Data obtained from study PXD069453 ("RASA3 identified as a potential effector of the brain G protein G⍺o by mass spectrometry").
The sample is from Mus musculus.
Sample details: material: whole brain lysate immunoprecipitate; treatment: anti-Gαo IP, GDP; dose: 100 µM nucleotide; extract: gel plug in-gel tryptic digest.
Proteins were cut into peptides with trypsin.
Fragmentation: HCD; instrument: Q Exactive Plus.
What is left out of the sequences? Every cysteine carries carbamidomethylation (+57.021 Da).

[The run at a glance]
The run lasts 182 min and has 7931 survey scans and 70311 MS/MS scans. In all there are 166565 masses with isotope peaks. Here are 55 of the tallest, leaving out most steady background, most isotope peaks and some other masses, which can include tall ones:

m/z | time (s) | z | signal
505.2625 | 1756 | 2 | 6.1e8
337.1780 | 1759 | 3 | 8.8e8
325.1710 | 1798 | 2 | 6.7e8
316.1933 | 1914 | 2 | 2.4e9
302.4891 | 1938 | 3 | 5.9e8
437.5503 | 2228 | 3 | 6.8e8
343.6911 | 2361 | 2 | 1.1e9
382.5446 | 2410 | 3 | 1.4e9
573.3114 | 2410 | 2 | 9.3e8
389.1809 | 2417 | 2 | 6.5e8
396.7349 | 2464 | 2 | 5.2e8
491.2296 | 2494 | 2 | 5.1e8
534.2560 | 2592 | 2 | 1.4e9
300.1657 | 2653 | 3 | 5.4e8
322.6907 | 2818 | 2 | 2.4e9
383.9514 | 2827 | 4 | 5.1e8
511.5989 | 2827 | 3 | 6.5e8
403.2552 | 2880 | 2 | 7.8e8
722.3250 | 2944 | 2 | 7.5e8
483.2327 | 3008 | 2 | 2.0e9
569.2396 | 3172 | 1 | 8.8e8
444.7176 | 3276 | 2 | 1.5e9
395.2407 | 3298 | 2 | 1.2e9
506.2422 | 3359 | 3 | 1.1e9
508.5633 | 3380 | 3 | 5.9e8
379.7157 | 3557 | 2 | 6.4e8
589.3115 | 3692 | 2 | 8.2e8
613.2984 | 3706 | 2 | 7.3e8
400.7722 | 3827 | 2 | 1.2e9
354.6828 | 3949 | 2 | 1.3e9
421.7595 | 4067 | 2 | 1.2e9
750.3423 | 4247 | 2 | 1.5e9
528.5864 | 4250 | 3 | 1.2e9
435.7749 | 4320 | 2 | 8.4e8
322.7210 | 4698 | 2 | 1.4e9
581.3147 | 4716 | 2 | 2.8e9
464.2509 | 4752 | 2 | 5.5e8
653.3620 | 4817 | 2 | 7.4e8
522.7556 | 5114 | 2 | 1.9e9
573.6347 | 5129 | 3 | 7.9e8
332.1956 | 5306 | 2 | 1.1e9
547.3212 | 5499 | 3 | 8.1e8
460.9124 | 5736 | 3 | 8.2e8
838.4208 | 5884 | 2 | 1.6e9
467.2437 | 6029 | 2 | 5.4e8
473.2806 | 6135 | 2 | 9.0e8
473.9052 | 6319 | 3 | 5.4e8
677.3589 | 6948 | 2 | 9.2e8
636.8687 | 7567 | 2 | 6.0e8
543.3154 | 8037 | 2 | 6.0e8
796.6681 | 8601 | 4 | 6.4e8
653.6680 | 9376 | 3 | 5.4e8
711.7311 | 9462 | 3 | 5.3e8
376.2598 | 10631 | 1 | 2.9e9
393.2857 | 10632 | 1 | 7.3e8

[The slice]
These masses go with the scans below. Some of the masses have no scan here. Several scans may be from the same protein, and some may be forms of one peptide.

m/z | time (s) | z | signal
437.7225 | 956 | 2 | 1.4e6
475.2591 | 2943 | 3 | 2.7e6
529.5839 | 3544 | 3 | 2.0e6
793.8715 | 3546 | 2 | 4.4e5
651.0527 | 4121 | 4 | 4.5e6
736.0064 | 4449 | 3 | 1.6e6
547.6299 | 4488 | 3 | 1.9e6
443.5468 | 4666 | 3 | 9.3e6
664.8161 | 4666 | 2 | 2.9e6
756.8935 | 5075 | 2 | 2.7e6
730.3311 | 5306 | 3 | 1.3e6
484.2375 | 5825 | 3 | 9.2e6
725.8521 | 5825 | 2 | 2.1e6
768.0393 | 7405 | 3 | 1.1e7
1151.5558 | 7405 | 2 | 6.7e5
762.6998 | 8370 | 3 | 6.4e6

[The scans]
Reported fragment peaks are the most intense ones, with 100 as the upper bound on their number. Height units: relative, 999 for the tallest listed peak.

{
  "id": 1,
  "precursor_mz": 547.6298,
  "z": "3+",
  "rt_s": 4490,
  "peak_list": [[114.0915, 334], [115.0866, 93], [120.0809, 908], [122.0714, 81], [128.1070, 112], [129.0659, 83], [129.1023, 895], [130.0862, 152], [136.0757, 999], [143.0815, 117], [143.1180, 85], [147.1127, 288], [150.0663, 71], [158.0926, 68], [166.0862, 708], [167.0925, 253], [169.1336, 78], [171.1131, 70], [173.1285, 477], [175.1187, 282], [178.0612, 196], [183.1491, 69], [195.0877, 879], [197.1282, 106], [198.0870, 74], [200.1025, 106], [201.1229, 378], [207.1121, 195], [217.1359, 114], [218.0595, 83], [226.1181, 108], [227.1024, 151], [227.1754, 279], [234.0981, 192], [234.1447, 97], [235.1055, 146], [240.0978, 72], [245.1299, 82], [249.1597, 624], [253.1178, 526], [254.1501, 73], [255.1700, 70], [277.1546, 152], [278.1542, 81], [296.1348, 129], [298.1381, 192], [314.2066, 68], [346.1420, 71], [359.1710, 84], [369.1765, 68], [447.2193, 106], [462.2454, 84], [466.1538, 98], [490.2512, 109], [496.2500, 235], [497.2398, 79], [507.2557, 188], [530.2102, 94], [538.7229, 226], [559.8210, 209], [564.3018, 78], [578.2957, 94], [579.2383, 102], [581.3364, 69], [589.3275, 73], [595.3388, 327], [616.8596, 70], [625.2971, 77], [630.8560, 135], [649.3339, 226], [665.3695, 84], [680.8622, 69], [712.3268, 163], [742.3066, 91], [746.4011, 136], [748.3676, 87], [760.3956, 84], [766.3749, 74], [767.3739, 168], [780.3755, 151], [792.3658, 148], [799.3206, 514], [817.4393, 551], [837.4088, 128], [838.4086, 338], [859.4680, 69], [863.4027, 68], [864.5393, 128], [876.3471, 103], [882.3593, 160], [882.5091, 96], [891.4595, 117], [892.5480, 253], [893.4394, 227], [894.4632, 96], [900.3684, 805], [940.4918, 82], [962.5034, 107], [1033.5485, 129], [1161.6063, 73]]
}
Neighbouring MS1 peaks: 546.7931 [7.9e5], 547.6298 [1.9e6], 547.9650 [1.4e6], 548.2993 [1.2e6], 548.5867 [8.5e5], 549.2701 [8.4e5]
Fragment assignments:
mz,ion
120.0809,Imm-F
166.0862,y1+
253.1178,y2+
595.3388,b12++
892.5480,b9+
559.8210,b11++
235.1055,y2-H2O+
630.8560,b13++
864.5393,a9+
Rank 1: KVASRPGPVPEAAQSF
How sure: 0.90
Protein: Myosin-14 (Myh14, Q6URW6)

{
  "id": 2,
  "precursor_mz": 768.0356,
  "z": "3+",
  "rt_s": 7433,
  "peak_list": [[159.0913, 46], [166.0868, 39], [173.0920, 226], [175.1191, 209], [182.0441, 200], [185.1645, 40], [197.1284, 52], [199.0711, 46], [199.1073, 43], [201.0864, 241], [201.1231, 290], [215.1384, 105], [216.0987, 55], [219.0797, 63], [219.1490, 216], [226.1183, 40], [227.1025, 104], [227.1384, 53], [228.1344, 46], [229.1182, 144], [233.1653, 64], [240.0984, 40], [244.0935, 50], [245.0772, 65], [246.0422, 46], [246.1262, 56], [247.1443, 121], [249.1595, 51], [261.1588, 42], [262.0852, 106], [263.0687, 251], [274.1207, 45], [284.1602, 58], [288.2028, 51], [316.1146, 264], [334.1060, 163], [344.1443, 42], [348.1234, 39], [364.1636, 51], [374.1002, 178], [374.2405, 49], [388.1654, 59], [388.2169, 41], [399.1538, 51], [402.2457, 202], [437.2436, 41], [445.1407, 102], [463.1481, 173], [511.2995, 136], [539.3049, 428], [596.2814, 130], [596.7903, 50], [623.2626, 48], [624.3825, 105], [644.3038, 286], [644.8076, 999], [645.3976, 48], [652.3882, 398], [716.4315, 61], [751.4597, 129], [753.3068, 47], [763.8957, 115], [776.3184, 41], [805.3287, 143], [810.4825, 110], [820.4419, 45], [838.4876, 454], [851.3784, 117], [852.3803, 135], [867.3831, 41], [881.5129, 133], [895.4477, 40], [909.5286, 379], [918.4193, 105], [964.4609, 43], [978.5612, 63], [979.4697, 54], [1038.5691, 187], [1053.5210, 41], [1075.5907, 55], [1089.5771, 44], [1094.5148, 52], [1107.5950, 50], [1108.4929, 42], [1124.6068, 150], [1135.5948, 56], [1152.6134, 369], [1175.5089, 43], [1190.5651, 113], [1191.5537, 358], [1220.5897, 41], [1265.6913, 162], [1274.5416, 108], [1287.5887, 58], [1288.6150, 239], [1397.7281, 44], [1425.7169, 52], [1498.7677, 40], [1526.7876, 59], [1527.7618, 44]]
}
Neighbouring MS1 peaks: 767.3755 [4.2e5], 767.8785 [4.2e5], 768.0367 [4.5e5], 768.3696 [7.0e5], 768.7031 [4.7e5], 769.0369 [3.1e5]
Fragment assignments:
mz,ion
838.4876,y7+
539.3049,y4+
652.3882,y5+
909.5286,y8+
1152.6134,y10+
316.1146,b3+
201.0864,b2+
173.0920,a2+
175.1191,y1+
402.2457,y3+
1038.5691,y9+
463.1481,b4+
334.1060,int DM[+15.9949]A
1265.6913,y11+
751.4597,y6+
763.8957,y13++
445.1407,b4-H2O+
388.1654,int CLN
1526.7876,y13+
1135.5948,y10-NH3+
1425.7169,y12+
399.1538,b4-CH4SO+
288.2028,y2+
820.4419,y14++
776.3184,b7+
348.1234,int M[+15.9949]AE
Rank 1: AEDM[+15.9949]AELTCLNEASVLHNLR
How sure: 0.90
Protein: Myosin-14 (Myh14, Q6URW6)

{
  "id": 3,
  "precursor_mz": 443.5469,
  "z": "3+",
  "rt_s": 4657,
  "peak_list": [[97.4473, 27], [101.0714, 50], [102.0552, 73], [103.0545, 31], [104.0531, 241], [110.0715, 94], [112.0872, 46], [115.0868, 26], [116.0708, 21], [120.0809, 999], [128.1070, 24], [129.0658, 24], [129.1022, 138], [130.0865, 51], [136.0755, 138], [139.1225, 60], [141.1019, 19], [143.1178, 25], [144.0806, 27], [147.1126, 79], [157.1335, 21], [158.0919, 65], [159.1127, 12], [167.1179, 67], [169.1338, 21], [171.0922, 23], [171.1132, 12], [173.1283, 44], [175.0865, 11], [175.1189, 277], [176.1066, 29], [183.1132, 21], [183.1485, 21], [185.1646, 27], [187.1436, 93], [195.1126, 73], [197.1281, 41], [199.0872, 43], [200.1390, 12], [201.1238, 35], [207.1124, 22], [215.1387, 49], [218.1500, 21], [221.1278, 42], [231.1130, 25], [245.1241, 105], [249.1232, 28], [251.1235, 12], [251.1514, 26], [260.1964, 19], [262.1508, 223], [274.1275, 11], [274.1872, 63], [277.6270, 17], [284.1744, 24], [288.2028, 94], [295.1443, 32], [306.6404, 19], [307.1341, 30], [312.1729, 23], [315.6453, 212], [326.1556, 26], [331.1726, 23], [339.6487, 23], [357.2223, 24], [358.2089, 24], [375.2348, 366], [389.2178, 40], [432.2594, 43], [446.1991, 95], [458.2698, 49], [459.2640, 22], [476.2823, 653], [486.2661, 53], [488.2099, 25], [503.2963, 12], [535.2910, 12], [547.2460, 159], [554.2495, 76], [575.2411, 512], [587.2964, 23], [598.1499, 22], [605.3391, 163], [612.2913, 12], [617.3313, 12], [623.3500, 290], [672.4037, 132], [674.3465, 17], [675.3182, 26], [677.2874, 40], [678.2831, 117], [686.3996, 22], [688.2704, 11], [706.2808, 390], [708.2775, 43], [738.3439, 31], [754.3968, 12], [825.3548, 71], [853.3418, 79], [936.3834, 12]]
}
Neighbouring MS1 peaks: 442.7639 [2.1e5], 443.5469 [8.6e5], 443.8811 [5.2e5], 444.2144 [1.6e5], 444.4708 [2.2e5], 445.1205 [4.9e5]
Fragment assignments:
mz,ion
120.0809,Imm-F
476.2823,y4+
575.2411,b5+
706.2808,b6+
375.2348,y3+
623.3500,y5+
175.1189,y1+
104.0531,Imm-M
262.1508,y2+
605.3391,y5-H2O+
547.2460,a5+
678.2831,a6+
245.1241,y2-NH3+
446.1991,b4+
187.1436,int TL-CO
102.0552,Imm-E
158.0919,y1-NH3+
458.2698,y4-H2O+
215.1387,int TL
112.0872,Imm-R-NH3
173.1283,int LS-CO
221.1278,int FT-CO
197.1281,int TL-H2O
201.1238,int LS
249.1232,int FT
488.2099,int SRDE
231.1130,int FT-H2O
357.2223,y3-H2O+
358.2089,y3-NH3+
331.1726,b3+
183.1132,int LS-H2O
936.3834,b8-H2O+
612.2913,y10-H2O++
754.3968,y6+
688.2704,b6-H2O+
Rank 1: SSRDEMFTLSR
How sure: 0.99
Protein: Myosin-14 (Myh14, Q6URW6)

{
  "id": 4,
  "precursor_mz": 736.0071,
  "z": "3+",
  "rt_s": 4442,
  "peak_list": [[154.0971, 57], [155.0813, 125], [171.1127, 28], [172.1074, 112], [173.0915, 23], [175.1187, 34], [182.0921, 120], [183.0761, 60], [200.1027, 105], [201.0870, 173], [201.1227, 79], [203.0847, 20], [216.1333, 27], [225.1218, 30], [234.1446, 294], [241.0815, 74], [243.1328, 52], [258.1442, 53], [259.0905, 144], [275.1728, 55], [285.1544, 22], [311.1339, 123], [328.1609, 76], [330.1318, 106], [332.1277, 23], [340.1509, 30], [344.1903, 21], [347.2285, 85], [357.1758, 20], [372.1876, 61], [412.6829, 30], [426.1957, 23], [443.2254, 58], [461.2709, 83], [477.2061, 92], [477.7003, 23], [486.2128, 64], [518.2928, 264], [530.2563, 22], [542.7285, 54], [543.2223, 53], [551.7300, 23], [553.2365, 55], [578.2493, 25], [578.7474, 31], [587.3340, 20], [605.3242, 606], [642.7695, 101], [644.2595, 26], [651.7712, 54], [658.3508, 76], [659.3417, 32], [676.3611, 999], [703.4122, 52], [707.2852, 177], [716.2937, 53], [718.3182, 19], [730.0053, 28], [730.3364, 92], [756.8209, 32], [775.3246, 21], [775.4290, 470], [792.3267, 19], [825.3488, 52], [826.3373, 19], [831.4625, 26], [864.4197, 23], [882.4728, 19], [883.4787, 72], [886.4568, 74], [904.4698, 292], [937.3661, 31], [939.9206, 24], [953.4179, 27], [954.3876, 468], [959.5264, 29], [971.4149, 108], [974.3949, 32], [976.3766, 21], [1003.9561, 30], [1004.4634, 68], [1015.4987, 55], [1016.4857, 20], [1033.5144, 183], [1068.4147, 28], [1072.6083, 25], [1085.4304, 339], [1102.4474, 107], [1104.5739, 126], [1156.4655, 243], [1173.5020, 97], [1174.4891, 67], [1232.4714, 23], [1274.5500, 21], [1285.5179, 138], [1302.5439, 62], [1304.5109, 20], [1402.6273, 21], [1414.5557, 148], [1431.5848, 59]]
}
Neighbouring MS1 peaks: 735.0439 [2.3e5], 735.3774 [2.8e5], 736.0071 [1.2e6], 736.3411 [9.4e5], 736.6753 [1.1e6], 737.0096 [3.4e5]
Fragment assignments:
mz,ion
676.3611,y7+
605.3242,y6+
775.4290,y8+
954.3876,b8-NH3+
1085.4304,b9-NH3+
234.1446,y2+
904.4698,y9+
518.2928,y5+
1156.4655,b10-NH3+
1033.5144,y10+
707.2852,b12-H2O++
201.0870,int AE
1414.5557,b12-NH3+
259.0905,int EE
1285.5179,b11-NH3+
311.1339,b3-NH3+
182.0921,b2-H2O+
172.1074,a2+
971.4149,b8+
1102.4474,b9+
330.1318,int AEE
200.1027,b2+
642.7695,b11-H2O++
1173.5020,b10+
477.2061,b8-H2O++
730.3364,p-NH3+++
347.2285,y3+
461.2709,y4+
201.1227,int LS
328.1609,b3+
658.3508,y7-H2O+
241.0815,int EE-H2O
886.4568,y9-H2O+
1004.4634,y18++ isotope
486.2128,b8++
1302.5439,b11+
372.1876,int SGNL
183.0761,b2-NH3+
1431.5848,b12+
553.2365,b5-H2O+
1015.4987,y10-H2O+
542.7285,b9-H2O++
651.7712,b11++
716.2937,b12++
258.1442,int VAS
543.2223,b9-NH3++
825.3488,b7-NH3+
756.8209,b13-H2O++
578.7474,b10-H2O++ isotope
1003.9561,y18++
412.6829,b7-H2O++
730.0053,p-H2O+++
171.1127,int VA
216.1333,y2-H2O+
578.2493,b10-H2O++
939.9206,y17++
332.1277,int EMA
173.0915,int AE-CO
477.7003,b8-NH3++
551.7300,b9++
285.1544,int GNL
1016.4857,y10-NH3+
203.0847,int MA
Rank 1: QAQQDRDEMAEEVASGNLSK
How sure: 0.99
Protein: Myosin-14 (Myh14, Q6URW6)

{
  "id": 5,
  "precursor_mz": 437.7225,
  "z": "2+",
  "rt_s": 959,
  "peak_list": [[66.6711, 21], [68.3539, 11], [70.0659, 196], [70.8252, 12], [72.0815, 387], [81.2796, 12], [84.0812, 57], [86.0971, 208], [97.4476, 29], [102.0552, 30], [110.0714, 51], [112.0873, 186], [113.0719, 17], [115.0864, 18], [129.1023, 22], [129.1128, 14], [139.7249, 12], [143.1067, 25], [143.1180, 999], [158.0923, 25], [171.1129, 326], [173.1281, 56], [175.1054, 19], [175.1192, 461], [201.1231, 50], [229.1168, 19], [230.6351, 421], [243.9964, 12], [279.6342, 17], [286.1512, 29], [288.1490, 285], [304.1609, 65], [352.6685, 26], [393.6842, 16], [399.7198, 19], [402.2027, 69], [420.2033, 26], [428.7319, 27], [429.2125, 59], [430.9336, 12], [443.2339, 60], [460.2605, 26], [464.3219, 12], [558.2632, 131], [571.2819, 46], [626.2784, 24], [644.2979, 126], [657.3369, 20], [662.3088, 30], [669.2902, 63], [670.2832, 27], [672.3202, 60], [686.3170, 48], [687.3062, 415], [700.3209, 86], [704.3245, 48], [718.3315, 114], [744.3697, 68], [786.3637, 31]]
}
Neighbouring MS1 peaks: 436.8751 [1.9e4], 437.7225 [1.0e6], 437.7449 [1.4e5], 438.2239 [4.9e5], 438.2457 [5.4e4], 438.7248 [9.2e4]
Fragment assignments:
mz,ion
143.1180,a2+
175.1192,y1+
687.3062,y5-NH3+
72.0815,Imm-V
171.1129,b2+
288.1490,y4++
112.0873,Imm-R-NH3
558.2632,y4-NH3+
700.3209,b6+
402.2027,y6++
304.1609,y2+
443.2339,y3-NH3+
429.2125,p-NH3++
201.1231,int VE-CO
704.3245,y5+
686.3170,y5-H2O+
571.2819,b5+
786.3637,y6-NH3+
102.0552,Imm-E
286.1512,y2-H2O+
352.6685,y5++
460.2605,y3+
158.0923,y1-NH3+
229.1168,int VE
279.6342,y4-NH3++
393.6842,y6-NH3++
129.1128,Imm-R
Rank 1: AVEDRER
How sure: 0.99
Protein: Myosin-14 (Myh14, Q6URW6)

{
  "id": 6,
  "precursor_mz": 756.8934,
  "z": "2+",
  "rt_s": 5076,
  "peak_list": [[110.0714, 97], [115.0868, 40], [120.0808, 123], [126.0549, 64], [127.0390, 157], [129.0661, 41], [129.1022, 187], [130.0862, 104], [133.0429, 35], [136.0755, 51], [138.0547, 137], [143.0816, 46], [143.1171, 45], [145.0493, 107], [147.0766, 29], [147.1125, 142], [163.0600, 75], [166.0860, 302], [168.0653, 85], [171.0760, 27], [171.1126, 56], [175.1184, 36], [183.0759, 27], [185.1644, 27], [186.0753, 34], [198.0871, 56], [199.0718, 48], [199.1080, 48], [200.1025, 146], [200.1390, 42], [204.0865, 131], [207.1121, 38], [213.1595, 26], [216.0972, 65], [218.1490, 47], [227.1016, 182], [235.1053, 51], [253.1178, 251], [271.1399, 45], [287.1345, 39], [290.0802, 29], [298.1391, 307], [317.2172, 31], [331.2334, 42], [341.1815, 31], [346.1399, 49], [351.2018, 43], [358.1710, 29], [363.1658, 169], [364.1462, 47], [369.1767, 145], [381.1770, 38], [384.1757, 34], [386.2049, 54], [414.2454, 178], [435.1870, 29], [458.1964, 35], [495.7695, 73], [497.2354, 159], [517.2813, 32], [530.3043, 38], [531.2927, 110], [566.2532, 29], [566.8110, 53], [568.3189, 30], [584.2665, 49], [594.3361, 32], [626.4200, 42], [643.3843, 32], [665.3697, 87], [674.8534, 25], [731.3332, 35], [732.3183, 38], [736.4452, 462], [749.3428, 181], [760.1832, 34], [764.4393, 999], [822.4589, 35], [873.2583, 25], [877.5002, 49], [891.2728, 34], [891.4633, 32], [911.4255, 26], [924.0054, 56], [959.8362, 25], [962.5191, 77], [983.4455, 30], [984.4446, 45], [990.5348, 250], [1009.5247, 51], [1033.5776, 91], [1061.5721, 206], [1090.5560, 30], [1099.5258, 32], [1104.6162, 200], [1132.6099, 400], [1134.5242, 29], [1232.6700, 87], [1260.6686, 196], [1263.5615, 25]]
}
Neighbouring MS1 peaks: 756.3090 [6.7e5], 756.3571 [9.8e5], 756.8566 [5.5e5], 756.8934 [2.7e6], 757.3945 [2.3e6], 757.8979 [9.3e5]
Against scan 1, the neutral mass is about 128.10 Da lighter. The peaks in common include that scan's y1+ and y2+. Moved by the same mass, divided by the ion's charge: scan 1's b9+ to 764.4393 (b8+ here), b11++ to 495.7695 (b10++ here), b12++ to 531.2927 (b11++ here), b13++ to 566.8110 (b12++ here).
Fragment assignments:
mz,ion
764.4393,b8+
736.4452,a8+
1132.6099,b12+
298.1391,int PEA
166.0860,y1+
253.1178,y2+
990.5348,b10+
1061.5721,b11+
1104.6162,a12+
1260.6686,b13+
227.1016,int PE
749.3428,y7+
414.2454,b4+
363.1658,y3-H2O+
497.2354,int PEAAQ
200.1025,int AQ
369.1767,int PEAA
120.0808,Imm-F
531.2927,b11++
1033.5776,a11+
1232.6700,a13+
665.3697,b7+
495.7695,b10++
216.0972,int QS
198.0871,int QS-H2O
171.1126,b2+
566.8110,b12++
235.1053,y2-H2O+
584.2665,int PEAAQS
199.1080,int PE-CO
364.1462,y3-NH3+
143.0816,int AA
271.1399,int AAQ
143.1171,a2+
351.2018,int PGPV
115.0868,int AA-CO
287.1345,int AQS
732.3183,y7-NH3+
381.1770,y3+
731.3332,y7-H2O+
568.3189,b6+
435.1870,y4-NH3+
358.1710,int AAQS
Rank 1: VASRPGPVPEAAQSF
How sure: 0.99
Protein: Myosin-14 (Myh14, Q6URW6)

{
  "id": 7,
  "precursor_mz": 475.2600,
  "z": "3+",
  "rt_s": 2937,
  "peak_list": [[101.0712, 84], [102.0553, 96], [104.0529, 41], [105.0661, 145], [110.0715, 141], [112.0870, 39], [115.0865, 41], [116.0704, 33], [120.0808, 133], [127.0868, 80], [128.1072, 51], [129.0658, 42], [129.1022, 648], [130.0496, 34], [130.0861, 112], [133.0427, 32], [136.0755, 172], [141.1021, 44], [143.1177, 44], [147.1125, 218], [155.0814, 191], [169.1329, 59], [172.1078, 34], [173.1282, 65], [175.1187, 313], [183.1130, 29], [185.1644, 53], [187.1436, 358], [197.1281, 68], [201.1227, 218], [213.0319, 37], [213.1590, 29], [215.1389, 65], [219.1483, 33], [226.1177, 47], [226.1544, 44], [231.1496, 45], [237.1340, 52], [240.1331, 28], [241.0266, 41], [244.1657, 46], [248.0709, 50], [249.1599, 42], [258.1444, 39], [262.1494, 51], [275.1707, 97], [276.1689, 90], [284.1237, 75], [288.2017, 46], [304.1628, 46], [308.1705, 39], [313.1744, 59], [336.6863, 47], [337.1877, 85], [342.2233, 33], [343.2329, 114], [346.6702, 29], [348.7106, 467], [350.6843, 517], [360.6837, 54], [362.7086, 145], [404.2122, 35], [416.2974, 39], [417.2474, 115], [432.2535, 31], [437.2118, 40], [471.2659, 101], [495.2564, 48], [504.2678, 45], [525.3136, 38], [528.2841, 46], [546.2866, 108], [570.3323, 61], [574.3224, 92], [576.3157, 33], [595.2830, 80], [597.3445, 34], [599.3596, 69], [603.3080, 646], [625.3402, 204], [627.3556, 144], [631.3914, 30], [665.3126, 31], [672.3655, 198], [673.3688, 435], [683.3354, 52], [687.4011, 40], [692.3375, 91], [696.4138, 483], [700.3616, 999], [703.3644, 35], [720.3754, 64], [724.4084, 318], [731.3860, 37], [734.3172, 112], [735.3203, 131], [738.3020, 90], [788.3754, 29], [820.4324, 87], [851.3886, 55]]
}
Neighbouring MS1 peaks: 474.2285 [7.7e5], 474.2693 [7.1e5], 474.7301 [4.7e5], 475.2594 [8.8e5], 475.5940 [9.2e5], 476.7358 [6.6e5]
Fragment assignments:
mz,ion
700.3616,y6+
603.3080,y5+
350.6843,y6++
696.4138,a7+
724.4084,b7+
175.1187,y1+
625.3402,b6+
362.7086,b7++
417.2474,y3+
546.2866,y4+
471.2659,b4+
102.0553,Imm-E
284.1237,int EPG
313.1744,b6++
683.3354,y6-NH3+
495.2564,b10-H2O++
304.1628,y2+
504.2678,b10++
112.0870,Imm-R-NH3
597.3445,a6+
342.2233,b3+
Rank 1: GRKEPGVPGELER
How sure: 0.99
Protein: a variant or close relative of Myosin-14 (Myh14, Q6URW6)

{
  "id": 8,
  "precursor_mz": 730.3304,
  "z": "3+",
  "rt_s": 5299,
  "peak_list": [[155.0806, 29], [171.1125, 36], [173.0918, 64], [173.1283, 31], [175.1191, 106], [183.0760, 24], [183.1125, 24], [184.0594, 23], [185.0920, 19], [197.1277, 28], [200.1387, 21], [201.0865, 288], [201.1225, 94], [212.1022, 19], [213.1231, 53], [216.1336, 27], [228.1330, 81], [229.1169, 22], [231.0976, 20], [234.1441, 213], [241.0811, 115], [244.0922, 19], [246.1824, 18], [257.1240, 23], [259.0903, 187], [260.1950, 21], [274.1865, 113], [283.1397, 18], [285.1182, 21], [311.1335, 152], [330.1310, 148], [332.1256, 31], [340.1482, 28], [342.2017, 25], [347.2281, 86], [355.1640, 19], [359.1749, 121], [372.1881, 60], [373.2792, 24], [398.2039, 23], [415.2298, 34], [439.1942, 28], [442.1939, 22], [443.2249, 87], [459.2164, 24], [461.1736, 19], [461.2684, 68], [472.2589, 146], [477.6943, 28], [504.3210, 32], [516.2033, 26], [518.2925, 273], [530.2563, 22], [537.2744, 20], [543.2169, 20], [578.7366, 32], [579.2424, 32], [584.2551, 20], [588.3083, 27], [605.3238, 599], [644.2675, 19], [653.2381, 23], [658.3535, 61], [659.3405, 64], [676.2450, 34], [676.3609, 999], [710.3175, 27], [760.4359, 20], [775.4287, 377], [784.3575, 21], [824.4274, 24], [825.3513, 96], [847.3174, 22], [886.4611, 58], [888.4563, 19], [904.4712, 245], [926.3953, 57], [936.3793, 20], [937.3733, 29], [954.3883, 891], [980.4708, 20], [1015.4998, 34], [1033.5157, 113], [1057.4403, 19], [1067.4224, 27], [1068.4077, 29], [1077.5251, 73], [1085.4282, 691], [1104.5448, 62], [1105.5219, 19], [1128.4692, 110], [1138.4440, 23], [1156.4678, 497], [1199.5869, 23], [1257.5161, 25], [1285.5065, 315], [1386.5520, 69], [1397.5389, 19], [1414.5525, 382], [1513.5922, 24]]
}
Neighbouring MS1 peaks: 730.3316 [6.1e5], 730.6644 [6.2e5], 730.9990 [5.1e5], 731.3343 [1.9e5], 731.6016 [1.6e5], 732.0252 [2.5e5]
Against scan 4, this peptide measures about 17.03 Da lighter. The peaks in common include that scan's y3+, y4+, y5+, y6+, y7+, y8+, y9+ and y10+. Moved by the same mass, divided by the ion's charge: that scan's b2+ to 183.0760, b3+ to 311.1335, b8+ to 954.3883, b8++ to 477.6943, b9+ to 1085.4282.
Fragment assignments:
mz,ion
676.3609,y7+
954.3883,b8+
1085.4282,b9+
605.3238,y6+
1156.4678,b10+
1414.5525,b12+
775.4287,y8+
1285.5065,b11+
201.0865,int AE
518.2925,y5+
904.4712,y9+
234.1441,y2+
259.0903,int EE
311.1335,b3+
330.1310,int AEE
241.0811,int EE-H2O
1033.5157,y10+
1128.4692,a10+
825.3513,b7+
201.1225,int LS
347.2281,y3+
228.1330,int NL
1386.5520,a12+
461.2684,y4+
173.0918,int AE-CO
659.3405,y7-NH3+
1104.5448,y11+
658.3535,y7-H2O+
372.1881,int SGNL
886.4611,y9-H2O+
926.3953,a8+
171.1125,int VA
1015.4998,y10-H2O+
579.2424,b10++ isotope
578.7366,b10++
332.1256,int EMA
173.1283,int LS-CO
1068.4077,b9-NH3+
155.0806,a2+
439.1942,b4+
477.6943,b8++
216.1336,y2-H2O+
710.3175,b6+
1067.4224,b9-H2O+
516.2033,int DRDE
1257.5161,a11+
183.0760,b2+
183.1125,int LS-H2O
257.1240,int QQ
229.1169,int EV
200.1387,int NL-CO
936.3793,b8-H2O+
543.2169,b9++
231.0976,int EE-CO
244.0922,int QD
1057.4403,a9+
283.1397,a3+
Rank 1: [-17.0265]-QAQQDRDEMAEEVASGNLSK
How sure: 0.99
Protein: Myosin-14 (Myh14, Q6URW6)

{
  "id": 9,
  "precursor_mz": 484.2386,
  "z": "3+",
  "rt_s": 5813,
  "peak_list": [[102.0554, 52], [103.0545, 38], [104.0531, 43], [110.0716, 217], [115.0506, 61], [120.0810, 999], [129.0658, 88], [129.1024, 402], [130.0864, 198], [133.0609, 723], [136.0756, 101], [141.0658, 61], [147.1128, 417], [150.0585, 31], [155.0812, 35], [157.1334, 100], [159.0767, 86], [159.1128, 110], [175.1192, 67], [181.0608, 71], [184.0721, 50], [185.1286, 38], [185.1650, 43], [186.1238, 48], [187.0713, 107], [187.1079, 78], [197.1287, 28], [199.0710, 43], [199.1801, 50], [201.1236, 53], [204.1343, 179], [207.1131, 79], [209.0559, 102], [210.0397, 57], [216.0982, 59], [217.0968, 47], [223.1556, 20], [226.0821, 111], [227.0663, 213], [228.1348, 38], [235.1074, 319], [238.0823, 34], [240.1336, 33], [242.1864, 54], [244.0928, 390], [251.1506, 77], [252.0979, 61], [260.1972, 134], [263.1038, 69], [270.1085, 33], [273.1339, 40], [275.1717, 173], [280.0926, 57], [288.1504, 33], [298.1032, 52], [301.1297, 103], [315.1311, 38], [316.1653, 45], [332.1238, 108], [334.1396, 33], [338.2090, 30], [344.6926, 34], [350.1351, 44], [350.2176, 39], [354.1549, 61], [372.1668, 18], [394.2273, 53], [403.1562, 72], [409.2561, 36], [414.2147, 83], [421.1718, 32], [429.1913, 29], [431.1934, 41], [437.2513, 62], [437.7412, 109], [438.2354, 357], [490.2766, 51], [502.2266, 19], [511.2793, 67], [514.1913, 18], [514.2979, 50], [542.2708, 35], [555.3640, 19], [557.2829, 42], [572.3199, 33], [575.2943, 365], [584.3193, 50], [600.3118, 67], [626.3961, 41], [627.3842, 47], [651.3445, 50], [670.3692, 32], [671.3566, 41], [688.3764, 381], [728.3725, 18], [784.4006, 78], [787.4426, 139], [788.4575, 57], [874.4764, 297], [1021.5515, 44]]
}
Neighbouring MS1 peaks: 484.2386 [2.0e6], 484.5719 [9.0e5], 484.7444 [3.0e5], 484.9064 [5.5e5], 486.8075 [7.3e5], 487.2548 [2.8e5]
Fragment assignments:
mz,ion
120.0810,Imm-F
147.1128,y1+
129.1024,y1-H2O+
244.0928,b2+
688.3764,y6+
575.2943,y5+
438.2354,y4+
235.1074,int FS
874.4764,y8+
110.0716,Imm-H
227.0663,b2-NH3+
130.0864,y1-NH3+
204.1343,y2+
275.1717,y3+
787.4426,y7+
226.0821,b2-H2O+
437.7412,y8++
332.1238,int DFS-H2O
187.0713,int AD
301.1297,int HY
136.0756,Imm-Y
129.0658,int AG
159.0767,int AD-CO
414.2147,int LHY
207.1131,int FS-CO
187.1079,y2-NH3+
251.1506,int LH
263.1038,int DF
511.2793,y9++
437.2513,int SVLH
216.0982,a2+
394.2273,y7++
298.1032,b3-NH3+
186.1238,y2-H2O+
217.0968,int FS-H2O
1021.5515,y9+
350.1351,int DFS
671.3566,y6-NH3+
273.1339,int HY-CO
350.2176,int VLH
315.1311,b3+
344.6926,y6++
334.1396,int ADF
288.1504,y5++
421.1718,int ADFS
429.1913,int HYAG
223.1556,int LH-CO
372.1668,int HYA
Rank 1: DQADFSVLHYAGK
How sure: 0.99
Protein: Myosin-14 (Myh14, Q6URW6)

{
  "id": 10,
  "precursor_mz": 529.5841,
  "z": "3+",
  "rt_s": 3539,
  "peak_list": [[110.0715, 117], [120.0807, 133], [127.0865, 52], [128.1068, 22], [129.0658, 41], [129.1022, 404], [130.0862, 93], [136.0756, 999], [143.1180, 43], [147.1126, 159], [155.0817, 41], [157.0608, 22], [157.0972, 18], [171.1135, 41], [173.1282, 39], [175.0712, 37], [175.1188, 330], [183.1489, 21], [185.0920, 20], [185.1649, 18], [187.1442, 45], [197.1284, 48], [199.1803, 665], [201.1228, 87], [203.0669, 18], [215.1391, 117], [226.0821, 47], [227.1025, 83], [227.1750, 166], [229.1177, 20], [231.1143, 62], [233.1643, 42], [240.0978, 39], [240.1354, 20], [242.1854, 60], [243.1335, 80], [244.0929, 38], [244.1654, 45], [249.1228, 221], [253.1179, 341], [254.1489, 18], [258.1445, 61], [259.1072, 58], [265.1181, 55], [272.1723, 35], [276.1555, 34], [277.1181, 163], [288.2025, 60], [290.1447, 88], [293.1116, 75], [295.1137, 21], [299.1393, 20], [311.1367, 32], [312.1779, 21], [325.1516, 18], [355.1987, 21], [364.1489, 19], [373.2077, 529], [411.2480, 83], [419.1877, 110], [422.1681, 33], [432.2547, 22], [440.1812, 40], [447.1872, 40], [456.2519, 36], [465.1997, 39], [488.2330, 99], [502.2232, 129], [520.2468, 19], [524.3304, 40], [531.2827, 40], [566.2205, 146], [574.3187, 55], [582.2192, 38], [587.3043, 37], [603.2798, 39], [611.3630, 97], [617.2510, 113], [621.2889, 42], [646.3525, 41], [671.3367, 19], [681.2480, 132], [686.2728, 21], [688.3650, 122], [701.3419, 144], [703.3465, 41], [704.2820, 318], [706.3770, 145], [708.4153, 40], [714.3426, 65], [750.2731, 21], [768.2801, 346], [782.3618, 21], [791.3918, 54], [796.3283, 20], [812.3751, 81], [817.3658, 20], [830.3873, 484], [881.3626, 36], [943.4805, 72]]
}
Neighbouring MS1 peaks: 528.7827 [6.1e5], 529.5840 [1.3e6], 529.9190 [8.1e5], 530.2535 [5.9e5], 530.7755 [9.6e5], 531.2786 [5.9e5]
Fragment assignments:
mz,ion
136.0756,Imm-Y
768.2801,y6+
175.1188,y1+
704.2820,y6-CH4SO+
566.2205,y4+
706.3770,b6+
681.2480,y5+
502.2232,y4-CH4SO+
688.3650,b6-H2O+
617.2510,y5-CH4SO+
419.1877,y3+
290.1447,y2+
242.1854,b2+
465.1997,int YEAT
881.3626,y7+
750.2731,y6-H2O+
817.3658,y7-CH4SO+
364.1489,int YEA
Rank 1: LKYEATISDM[+15.9949]EDR
How sure: 0.99
Protein: Myosin-14 (Myh14, Q6URW6)
Likely also present: LIENVDPEK, 2+, precursor 528.78. Ions: y1+ 147.1126, b2+ 227.1750, y2+ 276.1555, y3+ 373.2077, y4+ 488.2330, y5+ 587.3043, y6+ 701.3419, y7+ 830.3873

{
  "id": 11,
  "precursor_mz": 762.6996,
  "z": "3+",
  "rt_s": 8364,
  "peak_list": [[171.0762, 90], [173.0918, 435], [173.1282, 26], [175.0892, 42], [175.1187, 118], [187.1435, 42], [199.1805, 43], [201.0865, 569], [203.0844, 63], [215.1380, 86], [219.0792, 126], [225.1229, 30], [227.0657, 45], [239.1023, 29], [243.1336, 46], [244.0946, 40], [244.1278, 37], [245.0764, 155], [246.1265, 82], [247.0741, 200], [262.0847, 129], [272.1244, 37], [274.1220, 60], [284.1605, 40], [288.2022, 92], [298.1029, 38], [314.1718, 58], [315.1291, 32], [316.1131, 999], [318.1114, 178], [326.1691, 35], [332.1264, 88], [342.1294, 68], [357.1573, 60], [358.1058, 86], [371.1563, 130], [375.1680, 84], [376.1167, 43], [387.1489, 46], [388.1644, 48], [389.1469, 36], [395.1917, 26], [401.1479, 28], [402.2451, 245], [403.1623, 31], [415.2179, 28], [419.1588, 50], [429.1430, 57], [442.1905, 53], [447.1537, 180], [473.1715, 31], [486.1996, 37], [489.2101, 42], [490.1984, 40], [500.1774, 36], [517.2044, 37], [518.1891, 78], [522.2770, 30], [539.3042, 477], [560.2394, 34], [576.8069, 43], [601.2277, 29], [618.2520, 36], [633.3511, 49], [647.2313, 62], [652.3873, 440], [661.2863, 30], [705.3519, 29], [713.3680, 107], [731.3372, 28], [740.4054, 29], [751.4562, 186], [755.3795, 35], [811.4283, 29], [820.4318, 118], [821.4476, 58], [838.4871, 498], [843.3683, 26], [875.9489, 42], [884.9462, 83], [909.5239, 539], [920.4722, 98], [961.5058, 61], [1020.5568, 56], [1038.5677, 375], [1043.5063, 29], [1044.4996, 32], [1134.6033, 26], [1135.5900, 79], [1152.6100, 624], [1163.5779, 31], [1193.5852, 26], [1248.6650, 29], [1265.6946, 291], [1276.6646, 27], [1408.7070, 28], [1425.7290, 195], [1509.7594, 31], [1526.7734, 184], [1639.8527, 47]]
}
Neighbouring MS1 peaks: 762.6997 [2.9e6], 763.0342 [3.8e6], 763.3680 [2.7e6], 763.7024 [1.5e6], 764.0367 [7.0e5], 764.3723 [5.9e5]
Against scan 2, this peptide measures about 16.01 Da lighter. Shared peaks include that scan's y7+, y8+, y9+, y10+, y11+, y12+, y13+ and y14++.
Fragment assignments:
mz,ion
316.1131,b3+
1152.6100,y10+
201.0865,b2+
909.5239,y8+
838.4871,y7+
539.3042,y4+
652.3873,y5+
173.0918,a2+
1038.5677,y9+
1265.6946,y11+
402.2451,y3+
247.0741,int DM
1425.7290,y12+
751.4562,y6+
1526.7734,y13+
447.1537,b4+
318.1114,int DMA
245.0764,int ED
262.0847,int TC
219.0792,int DM-CO
175.1187,y1+
820.4318,y14++
713.3680,y12++
920.4722,y16++
288.2022,y2+
332.1264,int MAE
215.1380,int LT
358.1058,int EDM-H2O
375.1680,int LTC
884.9462,y15++
246.1265,int CL-CO
1135.5900,y10-NH3+
518.1891,b5+
203.0844,int MA
647.2313,b6+
357.1573,int LTC-H2O
274.1220,int CL
314.1718,int AEL
429.1430,b4-H2O+
1020.5568,y9-H2O+
419.1588,a4+
633.3511,y11++
388.1644,int CLN
1639.8527,y14+
243.1336,int EL
227.0657,int ED-H2O
376.1167,int EDM
576.8069,y10++
489.2101,int TCLN
175.0892,int MA-CO
875.9489,y15-H2O++
187.1435,int LT-CO
490.1984,a5+
244.0946,int NE
298.1029,b3-H2O+
517.2044,int CLNE
500.1774,b5-H2O+
755.3795,y13-NH3++
315.1291,int NEA
522.2770,y4-NH3+
225.1229,int EL-H2O
1043.5063,y18++
1248.6650,y11-NH3+
811.4283,y14-H2O++
415.2179,int AELT
1408.7070,y12-NH3+
1134.6033,y10-H2O+
Rank 1: AEDMAELTCLNEASVLHNLR
How sure: 0.99
Protein: Myosin-14 (Myh14, Q6URW6)

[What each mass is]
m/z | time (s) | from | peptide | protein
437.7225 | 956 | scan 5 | AVEDRER | Myh14
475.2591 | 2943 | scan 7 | GRKEPGVPGELER | a variant or close relative of Myh14
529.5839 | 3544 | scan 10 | LKYEATISDM[+15.9949]EDR | Myh14
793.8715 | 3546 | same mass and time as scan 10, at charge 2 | LKYEATISDM[+15.9949]EDR | Myh14
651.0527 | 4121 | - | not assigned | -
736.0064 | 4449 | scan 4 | QAQQDRDEMAEEVASGNLSK | Myh14
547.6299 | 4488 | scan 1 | KVASRPGPVPEAAQSF | Myh14
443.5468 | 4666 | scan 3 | SSRDEMFTLSR | Myh14
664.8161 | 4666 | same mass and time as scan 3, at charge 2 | SSRDEMFTLSR | Myh14
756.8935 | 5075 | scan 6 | VASRPGPVPEAAQSF | Myh14
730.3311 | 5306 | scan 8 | [-17.0265]-QAQQDRDEMAEEVASGNLSK | Myh14
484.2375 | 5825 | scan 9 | DQADFSVLHYAGK | Myh14
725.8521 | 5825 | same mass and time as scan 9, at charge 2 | DQADFSVLHYAGK | Myh14
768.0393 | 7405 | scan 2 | AEDM[+15.9949]AELTCLNEASVLHNLR | Myh14
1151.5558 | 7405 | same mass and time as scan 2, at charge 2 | AEDM[+15.9949]AELTCLNEASVLHNLR | Myh14
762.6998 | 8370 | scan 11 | AEDMAELTCLNEASVLHNLR | Myh14

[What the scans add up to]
- Scans 1, 2, 3, 4, 5, 6, 7, 8, 9, 10 and 11: 9 peptides of Myosin-14 (Myh14, Q6URW6) or of its close relatives.